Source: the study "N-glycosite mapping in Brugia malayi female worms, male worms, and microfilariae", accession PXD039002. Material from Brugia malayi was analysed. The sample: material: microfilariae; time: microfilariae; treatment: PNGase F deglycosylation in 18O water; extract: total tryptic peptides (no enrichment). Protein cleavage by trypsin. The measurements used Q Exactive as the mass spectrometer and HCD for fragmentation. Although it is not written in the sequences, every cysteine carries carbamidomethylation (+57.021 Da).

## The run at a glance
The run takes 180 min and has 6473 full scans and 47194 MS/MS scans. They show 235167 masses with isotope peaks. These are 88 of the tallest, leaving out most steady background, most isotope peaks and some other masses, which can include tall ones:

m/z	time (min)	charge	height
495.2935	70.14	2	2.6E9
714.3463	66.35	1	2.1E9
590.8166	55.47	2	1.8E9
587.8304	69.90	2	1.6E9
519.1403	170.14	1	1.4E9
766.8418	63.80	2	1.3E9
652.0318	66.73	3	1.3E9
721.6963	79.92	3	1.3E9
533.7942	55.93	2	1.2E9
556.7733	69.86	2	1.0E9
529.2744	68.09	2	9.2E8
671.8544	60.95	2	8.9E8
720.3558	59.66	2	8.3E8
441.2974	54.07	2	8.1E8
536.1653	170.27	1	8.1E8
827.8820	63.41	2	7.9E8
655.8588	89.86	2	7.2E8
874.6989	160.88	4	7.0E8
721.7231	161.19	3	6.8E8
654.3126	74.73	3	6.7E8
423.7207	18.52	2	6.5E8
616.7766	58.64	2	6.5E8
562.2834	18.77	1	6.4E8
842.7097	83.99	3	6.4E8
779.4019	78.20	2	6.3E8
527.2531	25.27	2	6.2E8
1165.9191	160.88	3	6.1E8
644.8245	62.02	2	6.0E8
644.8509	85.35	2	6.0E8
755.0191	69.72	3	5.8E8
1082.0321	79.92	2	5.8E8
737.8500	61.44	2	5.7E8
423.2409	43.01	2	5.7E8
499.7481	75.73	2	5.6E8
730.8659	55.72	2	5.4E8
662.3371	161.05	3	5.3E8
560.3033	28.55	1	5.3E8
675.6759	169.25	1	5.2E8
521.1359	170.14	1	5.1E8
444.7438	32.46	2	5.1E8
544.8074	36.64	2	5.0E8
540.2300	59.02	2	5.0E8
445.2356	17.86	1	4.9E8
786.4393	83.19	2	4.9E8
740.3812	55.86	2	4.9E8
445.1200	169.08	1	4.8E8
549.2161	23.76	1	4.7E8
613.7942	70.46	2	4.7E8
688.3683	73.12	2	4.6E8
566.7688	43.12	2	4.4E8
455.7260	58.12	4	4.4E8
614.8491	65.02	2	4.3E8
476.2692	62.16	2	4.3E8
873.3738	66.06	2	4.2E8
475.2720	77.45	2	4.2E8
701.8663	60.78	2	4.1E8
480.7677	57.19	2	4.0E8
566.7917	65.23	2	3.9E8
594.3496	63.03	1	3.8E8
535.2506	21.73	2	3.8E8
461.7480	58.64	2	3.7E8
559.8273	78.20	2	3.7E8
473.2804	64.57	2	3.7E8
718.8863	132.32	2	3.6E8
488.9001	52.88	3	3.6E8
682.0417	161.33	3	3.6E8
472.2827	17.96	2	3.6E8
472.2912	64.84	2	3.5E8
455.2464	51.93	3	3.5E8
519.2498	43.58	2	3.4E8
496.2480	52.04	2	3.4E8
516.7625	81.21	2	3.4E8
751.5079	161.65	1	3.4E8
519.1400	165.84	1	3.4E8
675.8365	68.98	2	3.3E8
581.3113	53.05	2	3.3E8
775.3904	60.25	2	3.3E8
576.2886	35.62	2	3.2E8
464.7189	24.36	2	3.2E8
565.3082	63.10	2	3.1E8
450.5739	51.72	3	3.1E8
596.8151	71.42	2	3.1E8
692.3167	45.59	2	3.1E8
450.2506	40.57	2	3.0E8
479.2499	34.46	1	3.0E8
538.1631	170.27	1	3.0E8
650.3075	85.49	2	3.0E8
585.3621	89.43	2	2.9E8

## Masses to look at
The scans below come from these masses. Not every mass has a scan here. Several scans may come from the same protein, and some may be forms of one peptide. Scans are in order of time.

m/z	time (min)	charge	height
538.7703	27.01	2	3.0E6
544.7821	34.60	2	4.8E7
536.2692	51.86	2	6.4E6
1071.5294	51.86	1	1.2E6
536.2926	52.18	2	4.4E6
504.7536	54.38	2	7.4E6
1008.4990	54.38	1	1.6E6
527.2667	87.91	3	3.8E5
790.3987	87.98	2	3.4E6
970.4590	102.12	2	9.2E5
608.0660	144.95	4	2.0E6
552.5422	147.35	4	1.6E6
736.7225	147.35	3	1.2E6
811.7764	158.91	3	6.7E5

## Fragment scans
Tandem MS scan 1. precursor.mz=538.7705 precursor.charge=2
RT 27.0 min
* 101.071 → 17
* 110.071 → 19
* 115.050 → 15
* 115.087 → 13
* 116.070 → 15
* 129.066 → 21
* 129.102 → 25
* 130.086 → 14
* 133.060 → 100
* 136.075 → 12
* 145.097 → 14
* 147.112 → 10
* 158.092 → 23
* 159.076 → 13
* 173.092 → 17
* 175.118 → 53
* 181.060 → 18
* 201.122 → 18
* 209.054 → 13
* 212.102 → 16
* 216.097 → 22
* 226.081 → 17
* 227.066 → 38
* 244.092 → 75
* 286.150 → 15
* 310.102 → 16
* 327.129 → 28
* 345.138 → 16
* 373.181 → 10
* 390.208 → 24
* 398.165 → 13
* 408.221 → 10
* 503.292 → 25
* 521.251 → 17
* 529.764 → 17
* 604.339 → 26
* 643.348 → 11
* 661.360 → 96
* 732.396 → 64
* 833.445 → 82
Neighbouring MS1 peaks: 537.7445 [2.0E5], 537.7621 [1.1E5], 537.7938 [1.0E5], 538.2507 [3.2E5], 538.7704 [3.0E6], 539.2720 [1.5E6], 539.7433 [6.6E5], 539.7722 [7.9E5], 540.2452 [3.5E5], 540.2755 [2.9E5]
Interpreted peaks: y1 at 175.12 | y3 at 390.21 | y4 at 503.29 | y5 at 604.34 | y6 at 661.36 | y7 at 732.40 | y8 at 833.45 | b2 at 244.09 | b3 at 345.14 | y1-NH3 at 158.09 | y2-NH3 at 286.15 | y3-NH3 at 373.18 | y6-H2O at 643.35 | y8-H2O^2 at 408.22 | b2-H2O at 226.08 | b2-NH3 at 227.07 | b3-H2O at 327.13 | b4-H2O at 398.17 | a2 at 216.10 | parent-H2O^2 at 529.76 | int AG at 129.07 | int TA-CO at 145.10 | int GT at 159.08 | int TA at 173.09 | int LS at 201.12 | Q immonium at 101.07
Best hit: DQTAGTLSQR - very high

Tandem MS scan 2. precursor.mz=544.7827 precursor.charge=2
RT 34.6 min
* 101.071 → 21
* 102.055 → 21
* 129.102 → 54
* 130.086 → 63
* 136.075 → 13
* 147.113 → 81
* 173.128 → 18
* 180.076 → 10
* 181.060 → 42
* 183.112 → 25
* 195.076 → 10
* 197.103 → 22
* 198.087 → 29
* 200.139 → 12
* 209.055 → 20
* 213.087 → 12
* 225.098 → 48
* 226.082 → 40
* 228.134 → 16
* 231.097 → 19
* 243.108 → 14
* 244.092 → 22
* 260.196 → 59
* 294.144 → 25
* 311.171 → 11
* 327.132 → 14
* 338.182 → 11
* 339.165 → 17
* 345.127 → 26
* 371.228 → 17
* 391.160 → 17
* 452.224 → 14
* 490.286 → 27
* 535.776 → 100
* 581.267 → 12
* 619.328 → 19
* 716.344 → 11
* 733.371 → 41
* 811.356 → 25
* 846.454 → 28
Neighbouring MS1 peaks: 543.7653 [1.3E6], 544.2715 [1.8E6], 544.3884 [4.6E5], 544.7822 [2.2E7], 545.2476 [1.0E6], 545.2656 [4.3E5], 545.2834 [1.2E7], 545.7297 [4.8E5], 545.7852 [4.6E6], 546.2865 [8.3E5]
Interpreted peaks: y1 at 147.11 | y2 at 260.20 | y4 at 490.29 | y5 at 619.33 | y6 at 733.37 | y7 at 846.45 | b2 at 243.11 | y1-H2O at 129.10 | y1-NH3 at 130.09 | y3-H2O at 371.23 | y6-NH3 at 716.34 | b2-H2O at 225.10 | b2-NH3 at 226.08 | b3-H2O at 338.18 | b3-NH3 at 339.17 | b4-H2O at 452.22 | b5-H2O at 581.27 | b7-H2O at 811.36 | a1 at 101.07 | parent-H2O^2 at 535.78 | int NL-CO at 200.14 | int ET-H2O at 213.09 | int NL at 228.13 | int ET at 231.10 | int NE at 244.09 | E immonium at 102.06
Best hit: QNLNETEIK - very high

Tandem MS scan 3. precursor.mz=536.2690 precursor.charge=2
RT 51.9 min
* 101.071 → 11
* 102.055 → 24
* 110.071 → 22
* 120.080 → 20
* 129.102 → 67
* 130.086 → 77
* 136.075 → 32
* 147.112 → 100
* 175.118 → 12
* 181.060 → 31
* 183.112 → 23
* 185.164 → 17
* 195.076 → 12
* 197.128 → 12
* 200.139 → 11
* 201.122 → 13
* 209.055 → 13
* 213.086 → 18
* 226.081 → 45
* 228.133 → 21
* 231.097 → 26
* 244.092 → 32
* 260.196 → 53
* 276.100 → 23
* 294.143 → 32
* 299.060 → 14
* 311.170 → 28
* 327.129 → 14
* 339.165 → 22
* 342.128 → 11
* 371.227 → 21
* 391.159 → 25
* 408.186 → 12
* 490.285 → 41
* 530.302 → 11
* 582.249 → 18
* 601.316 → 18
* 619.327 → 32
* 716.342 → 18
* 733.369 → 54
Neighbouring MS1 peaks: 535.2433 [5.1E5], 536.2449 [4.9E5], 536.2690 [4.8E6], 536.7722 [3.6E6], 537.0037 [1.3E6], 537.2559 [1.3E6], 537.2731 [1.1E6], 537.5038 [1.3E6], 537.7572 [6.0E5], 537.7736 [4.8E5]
Compared with scan 2, this peptide measures about 17.03 Da lighter. The peaks in common include scan 2's y1, y2, y4, y5 and y6. Moved by the same mass: that scan's b2 to 226.08.
Interpreted peaks: y1 at 147.11 | y2 at 260.20 | y4 at 490.29 | y5 at 619.33 | y6 at 733.37 | b2 at 226.08 | b3 at 339.17 | b5 at 582.25 | y1-H2O at 129.10 | y1-NH3 at 130.09 | y3-H2O at 371.23 | y5-H2O at 601.32 | y6-NH3 at 716.34 | b2-NH3 at 209.06 | a3 at 311.17 | int NL-CO at 200.14 | int ET-H2O at 213.09 | int NL at 228.13 | int ET at 231.10 | int NE at 244.09 | Q immonium at 101.07 | E immonium at 102.06
Best hit: [Gln->pyro-Glu]-QNLNETEIK - very high

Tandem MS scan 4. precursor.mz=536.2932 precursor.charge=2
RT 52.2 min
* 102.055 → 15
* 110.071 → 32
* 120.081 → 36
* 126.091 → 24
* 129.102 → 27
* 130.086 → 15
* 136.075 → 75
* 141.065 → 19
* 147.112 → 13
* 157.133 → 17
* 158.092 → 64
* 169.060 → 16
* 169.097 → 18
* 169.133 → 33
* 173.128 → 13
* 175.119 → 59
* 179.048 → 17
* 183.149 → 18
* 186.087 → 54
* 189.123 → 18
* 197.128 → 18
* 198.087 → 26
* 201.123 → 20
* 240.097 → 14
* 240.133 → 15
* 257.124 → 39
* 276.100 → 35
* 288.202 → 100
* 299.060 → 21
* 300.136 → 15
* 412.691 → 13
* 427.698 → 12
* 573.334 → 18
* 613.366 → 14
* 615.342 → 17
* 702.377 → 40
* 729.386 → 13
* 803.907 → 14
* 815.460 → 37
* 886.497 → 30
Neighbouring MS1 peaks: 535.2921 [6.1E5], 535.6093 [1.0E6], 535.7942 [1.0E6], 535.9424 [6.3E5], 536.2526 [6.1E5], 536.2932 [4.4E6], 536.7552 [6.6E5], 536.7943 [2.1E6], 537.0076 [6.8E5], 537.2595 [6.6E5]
Interpreted peaks: y1 at 175.12 | y2 at 288.20 | y5 at 573.33 | y6 at 702.38 | y7 at 815.46 | y8 at 886.50 | b2 at 186.09 | b3 at 257.12 | b2-NH3 at 169.06 | b3-NH3 at 240.10 | a2 at 158.09 | E immonium at 102.06
Best hit: NAAIEAVDIR - very high

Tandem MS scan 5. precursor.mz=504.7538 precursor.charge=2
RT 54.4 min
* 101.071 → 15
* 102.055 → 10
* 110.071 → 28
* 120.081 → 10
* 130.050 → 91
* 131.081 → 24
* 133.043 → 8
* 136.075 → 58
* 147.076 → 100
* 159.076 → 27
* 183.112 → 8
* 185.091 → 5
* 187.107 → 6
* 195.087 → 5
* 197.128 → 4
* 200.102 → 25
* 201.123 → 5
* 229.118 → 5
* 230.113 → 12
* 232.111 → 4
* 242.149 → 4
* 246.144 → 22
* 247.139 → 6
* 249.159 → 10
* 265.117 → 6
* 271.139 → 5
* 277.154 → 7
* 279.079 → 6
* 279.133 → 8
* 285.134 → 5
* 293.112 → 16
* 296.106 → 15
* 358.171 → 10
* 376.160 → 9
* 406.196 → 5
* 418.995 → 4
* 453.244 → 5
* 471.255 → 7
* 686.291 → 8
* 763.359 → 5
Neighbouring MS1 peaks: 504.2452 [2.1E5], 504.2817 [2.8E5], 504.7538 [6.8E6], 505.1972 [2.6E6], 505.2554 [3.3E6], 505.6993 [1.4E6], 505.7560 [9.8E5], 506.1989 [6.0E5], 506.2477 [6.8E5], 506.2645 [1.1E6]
Interpreted peaks: y1 at 147.08 | y2 at 246.14 | b2 at 159.08 | b3 at 230.11 | b4 at 358.17 | b5 at 471.26 | b7 at 763.36 | y1-NH3 at 130.05 | y2-NH3 at 229.12 | b5-H2O at 453.24 | a2 at 131.08 | int AQ at 200.10 | int QL at 242.15 | int LY-CO at 249.16 | int YE-CO at 265.12 | int AAQ at 271.14 | int LY at 277.15 | int YE at 293.11 | int LYE at 406.20 | Q immonium at 101.07 | E immonium at 102.06 | Y immonium at 136.08
Best hit: SAAQLYEVQ - very high

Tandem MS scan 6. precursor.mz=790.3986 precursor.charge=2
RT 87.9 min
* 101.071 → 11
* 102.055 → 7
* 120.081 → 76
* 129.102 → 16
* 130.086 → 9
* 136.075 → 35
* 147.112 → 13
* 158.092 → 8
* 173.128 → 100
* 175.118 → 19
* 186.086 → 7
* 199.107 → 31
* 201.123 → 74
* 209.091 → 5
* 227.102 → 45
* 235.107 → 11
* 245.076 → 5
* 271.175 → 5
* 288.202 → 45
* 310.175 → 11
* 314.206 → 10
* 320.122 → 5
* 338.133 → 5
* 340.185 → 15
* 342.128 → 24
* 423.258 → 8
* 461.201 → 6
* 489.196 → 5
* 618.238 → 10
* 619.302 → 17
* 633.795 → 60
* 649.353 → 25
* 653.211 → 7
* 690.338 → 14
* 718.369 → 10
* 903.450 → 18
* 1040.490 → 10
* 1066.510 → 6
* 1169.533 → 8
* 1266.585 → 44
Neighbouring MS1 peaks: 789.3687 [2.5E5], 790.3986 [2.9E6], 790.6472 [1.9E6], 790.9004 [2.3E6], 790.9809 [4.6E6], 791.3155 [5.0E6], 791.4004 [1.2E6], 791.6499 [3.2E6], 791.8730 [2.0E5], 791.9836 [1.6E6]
Interpreted peaks: y1 at 147.11 | y2 at 310.18 | y3 at 423.26 | y5 at 649.35 | y8 at 1040.49 | y9 at 1169.53 | y10 at 1266.59 | y10^2 at 633.80 | y11^2 at 690.34 | b2 at 201.12 | b3 at 314.21 | y1-H2O at 129.10 | y1-NH3 at 130.09 | a2 at 173.13 | int PE-CO at 199.11 | int PE-H2O at 209.09 | int PE at 227.10 | int ED at 245.08 | int IPE at 340.19 | int PED at 342.13 | int PEDF at 489.20 | int PEDFE at 618.24 | E immonium at 102.06 | F immonium at 120.08 | Y immonium at 136.08
Best hit: TVIPEDFEPELYK - very high

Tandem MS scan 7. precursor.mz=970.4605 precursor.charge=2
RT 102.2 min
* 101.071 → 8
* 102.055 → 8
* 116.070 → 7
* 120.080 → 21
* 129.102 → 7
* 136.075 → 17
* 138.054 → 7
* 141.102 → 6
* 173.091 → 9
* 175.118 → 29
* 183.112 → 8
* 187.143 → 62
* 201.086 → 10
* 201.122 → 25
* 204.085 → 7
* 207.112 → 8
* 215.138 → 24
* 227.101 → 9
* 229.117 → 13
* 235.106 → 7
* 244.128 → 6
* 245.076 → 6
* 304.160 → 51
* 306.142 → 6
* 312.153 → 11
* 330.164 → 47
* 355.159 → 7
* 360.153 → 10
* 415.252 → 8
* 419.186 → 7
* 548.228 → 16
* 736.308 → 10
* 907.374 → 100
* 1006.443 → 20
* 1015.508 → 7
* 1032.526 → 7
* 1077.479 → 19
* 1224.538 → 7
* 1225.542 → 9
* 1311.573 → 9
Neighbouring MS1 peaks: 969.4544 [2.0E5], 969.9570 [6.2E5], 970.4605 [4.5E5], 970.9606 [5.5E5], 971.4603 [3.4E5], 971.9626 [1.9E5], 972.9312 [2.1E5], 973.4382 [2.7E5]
Interpreted peaks: y1 at 175.12 | y2 at 304.16 | y3 at 419.19 | y4 at 548.23 | y7 at 907.37 | y8 at 1006.44 | y9 at 1077.48 | y10 at 1224.54 | y11 at 1311.57 | b2 at 215.14 | b3 at 330.16 | b10 at 1032.53 | b3-H2O at 312.15 | b10-NH3 at 1015.51 | a2 at 187.14 | int LD-CO at 201.12 | int SF-CO at 207.11 | int LD at 229.12 | int SF at 235.11 | int DE at 245.08 | int SFA at 306.14 | int PFD at 360.15 | E immonium at 102.06 | F immonium at 120.08 | y10 13C at 1225.54
Best hit: TLDIANSFAVPFDEDER as its M+1 isotope - very high

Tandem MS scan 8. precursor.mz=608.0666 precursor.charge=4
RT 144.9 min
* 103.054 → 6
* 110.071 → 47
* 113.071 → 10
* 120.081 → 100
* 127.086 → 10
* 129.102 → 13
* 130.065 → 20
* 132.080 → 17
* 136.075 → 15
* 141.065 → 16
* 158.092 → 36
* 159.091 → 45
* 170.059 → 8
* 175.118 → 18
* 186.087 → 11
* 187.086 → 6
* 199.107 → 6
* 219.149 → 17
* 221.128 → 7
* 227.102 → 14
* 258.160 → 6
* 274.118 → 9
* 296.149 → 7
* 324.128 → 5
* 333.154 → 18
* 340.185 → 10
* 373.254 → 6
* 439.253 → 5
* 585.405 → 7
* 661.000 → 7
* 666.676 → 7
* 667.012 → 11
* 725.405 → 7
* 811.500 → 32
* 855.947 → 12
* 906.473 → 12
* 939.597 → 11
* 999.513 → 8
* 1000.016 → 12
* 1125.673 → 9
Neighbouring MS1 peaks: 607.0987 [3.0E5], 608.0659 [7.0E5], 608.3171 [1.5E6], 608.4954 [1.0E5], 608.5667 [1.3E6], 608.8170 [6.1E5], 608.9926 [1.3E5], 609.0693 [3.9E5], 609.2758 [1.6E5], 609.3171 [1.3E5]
Interpreted peaks: y1 at 175.12 | y3 at 373.25 | y5 at 585.41 | y7 at 811.50 | y8 at 939.60 | y9 at 1125.67 | y14^2 at 855.95 | y15^2 at 906.47 | y16^2 at 999.51 | y16^3 at 666.68 | b2 at 186.09 | b3 at 333.15 | a2 at 158.09 | int PE-CO at 199.11 | int PE at 227.10 | int GEH at 324.13 | int PEL at 340.19 | int PELV at 439.25 | H immonium at 110.07 | F immonium at 120.08 | W immonium at 159.09 | y16^3 13C at 667.01 | y16^2 13C at 1000.02
Best hit: NAFVWTFDGEHWKPELVVVR - very high

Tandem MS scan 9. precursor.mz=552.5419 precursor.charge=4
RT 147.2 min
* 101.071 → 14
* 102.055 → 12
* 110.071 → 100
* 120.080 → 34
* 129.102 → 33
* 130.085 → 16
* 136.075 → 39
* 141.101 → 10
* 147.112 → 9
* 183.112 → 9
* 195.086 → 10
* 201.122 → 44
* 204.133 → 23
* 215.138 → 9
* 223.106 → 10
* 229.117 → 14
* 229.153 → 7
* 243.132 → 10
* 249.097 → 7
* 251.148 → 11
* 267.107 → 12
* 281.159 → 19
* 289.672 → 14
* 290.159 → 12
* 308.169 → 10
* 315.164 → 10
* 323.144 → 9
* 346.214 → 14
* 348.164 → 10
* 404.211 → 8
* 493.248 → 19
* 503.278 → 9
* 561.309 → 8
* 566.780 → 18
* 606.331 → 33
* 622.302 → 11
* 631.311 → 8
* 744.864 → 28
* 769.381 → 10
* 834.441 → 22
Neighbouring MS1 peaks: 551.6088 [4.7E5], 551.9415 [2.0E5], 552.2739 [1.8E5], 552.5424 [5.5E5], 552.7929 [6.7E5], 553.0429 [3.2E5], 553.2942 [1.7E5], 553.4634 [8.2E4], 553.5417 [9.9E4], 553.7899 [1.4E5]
Interpreted peaks: y1 at 147.11 | y2 at 204.13 | y4 at 404.21 | y5 at 503.28 | y7 at 769.38 | y10^2 at 566.78 | y13^2 at 744.86 | b3 at 308.17 | b5 at 493.25 | b6 at 606.33 | b8 at 834.44 | y1-H2O at 129.10 | y1-NH3 at 130.09 | y3-H2O at 315.16 | y11-NH3^2 at 622.30 | b3-H2O at 290.16 | int HG at 195.09 | int LD-CO at 201.12 | int LD at 229.12 | int HE-H2O at 249.10 | int LH at 251.15 | int HE at 267.11 | int HGQ at 323.14 | Q immonium at 101.07 | E immonium at 102.06 | H immonium at 110.07 | Y immonium at 136.08
Best hit: GLHGQLLDLQSYLHEVAEGK - very high

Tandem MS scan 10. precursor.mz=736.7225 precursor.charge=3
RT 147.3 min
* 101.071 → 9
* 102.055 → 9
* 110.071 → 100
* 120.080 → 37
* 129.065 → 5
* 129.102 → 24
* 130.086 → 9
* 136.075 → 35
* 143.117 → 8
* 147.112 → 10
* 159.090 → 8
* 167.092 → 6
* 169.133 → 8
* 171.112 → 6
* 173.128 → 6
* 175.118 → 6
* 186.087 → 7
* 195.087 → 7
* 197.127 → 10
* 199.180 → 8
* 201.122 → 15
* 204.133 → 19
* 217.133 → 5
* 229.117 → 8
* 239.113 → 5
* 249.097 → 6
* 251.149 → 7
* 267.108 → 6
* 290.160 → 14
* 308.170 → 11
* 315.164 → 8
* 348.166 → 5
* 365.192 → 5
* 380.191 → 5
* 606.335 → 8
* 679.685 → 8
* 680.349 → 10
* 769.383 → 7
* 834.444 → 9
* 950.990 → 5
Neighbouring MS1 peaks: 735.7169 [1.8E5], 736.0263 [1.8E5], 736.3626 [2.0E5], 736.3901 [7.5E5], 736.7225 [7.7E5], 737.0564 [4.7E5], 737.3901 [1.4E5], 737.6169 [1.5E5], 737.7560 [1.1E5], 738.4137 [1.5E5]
Interpreted peaks: y1 at 147.11 | y2 at 204.13 | y3^2 at 167.09 | y7 at 769.38 | y18^3 at 679.69 | b2 at 171.11 | b3 at 308.17 | b4 at 365.19 | b6 at 606.34 | b8 at 834.44 | y1-H2O at 129.10 | y1-NH3 at 130.09 | y3-H2O at 315.16 | b3-H2O at 290.16 | a2 at 143.12 | int GQ at 186.09 | int HG at 195.09 | int LD-CO at 201.12 | int LD at 229.12 | int HE-CO at 239.11 | int HE-H2O at 249.10 | int LH at 251.15 | int HE at 267.11 | int LHE at 380.19 | Q immonium at 101.07 | E immonium at 102.06 | H immonium at 110.07 | Y immonium at 136.08
Best hit: GLHGQLLDLQSYLHEVAEGK as its M+1 isotope - high

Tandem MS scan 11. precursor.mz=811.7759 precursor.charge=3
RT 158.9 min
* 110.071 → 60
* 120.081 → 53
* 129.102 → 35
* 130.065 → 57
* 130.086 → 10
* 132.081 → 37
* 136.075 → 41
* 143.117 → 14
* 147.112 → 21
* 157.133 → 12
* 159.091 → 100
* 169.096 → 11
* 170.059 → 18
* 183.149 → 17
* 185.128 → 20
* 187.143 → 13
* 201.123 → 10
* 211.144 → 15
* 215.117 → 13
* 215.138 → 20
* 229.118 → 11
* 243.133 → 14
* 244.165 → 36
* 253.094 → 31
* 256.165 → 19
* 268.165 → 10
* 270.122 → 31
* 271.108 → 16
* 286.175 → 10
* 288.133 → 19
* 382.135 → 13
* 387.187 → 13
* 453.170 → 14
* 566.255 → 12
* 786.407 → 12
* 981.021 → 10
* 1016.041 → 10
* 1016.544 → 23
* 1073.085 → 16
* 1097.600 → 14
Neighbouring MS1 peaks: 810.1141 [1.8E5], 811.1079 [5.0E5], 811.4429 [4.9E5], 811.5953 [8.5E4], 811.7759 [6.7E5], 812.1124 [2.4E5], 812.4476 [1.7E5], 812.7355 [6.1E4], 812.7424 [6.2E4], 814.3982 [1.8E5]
Interpreted peaks: y1 at 147.11 | y2 at 244.17 | y7 at 786.41 | y10 at 1097.60 | y19^2 at 1016.04 | b2 at 288.13 | y1-H2O at 129.10 | y1-NH3 at 130.09 | b2-H2O at 270.12 | int LAA at 256.17 | int TLA-H2O at 268.17 | int TLA at 286.18 | int EHD at 382.14 | int TGLD at 387.19 | int AEHD at 453.17 | H immonium at 110.07 | W immonium at 159.09 | y19^2 13C at 1016.54
Best hit: WTLAALLAEHDLPITGLDWAPK as its M+2 isotope - high

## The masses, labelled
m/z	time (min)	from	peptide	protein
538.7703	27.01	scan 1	DQTAGTLSQR	bma-rpn-8
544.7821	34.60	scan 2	QNLNETEIK	Bma-ldh-1
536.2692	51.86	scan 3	[Gln->pyro-Glu]-QNLNETEIK	Bma-ldh-1
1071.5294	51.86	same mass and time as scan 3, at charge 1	[Gln->pyro-Glu]-QNLNETEIK	Bma-ldh-1
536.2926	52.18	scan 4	NAAIEAVDIR	Bma-arx-3
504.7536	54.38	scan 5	SAAQLYEVQ	Bma-ldh-1
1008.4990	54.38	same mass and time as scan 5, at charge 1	SAAQLYEVQ	Bma-ldh-1
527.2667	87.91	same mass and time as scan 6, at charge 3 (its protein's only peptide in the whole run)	TVIPEDFEPELYK	Bma-let-721.1 (rests on one peptide)
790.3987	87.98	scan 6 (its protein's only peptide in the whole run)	TVIPEDFEPELYK	Bma-let-721.1 (rests on one peptide)
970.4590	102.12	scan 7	TLDIANSFAVPFDEDER as its M+1 isotope	bma-rpn-8
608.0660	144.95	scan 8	NAFVWTFDGEHWKPELVVVR	Bma-arx-3
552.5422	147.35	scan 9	GLHGQLLDLQSYLHEVAEGK	bma-rpn-8
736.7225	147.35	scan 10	GLHGQLLDLQSYLHEVAEGK as its M+1 isotope	bma-rpn-8
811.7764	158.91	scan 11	WTLAALLAEHDLPITGLDWAPK as its M+2 isotope	Bma-arx-3

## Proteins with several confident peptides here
- Scans 1, 7, 9 and 10: 3 peptides of 26S proteasome non-ATPase regulatory subunit 7 (bma-rpn-8, A0A0K0IZC4). These scans cover residues 77-93, 211-220 and 230-249 of its 359 residues.
- Scans 2, 3 and 5: 2 peptides of L-lactate dehydrogenase (Bma-ldh-1, A0A0I9N7Y1). These scans cover residues 325-333 and 338-346 of its 352 residues.
- Scans 4, 8 and 11: 3 peptides of Actin-related protein 2/3 complex subunit (Bma-arx-3, A0A1P6BM25). These scans cover residues 47-68, 80-99 and 312-321 of its 374 residues.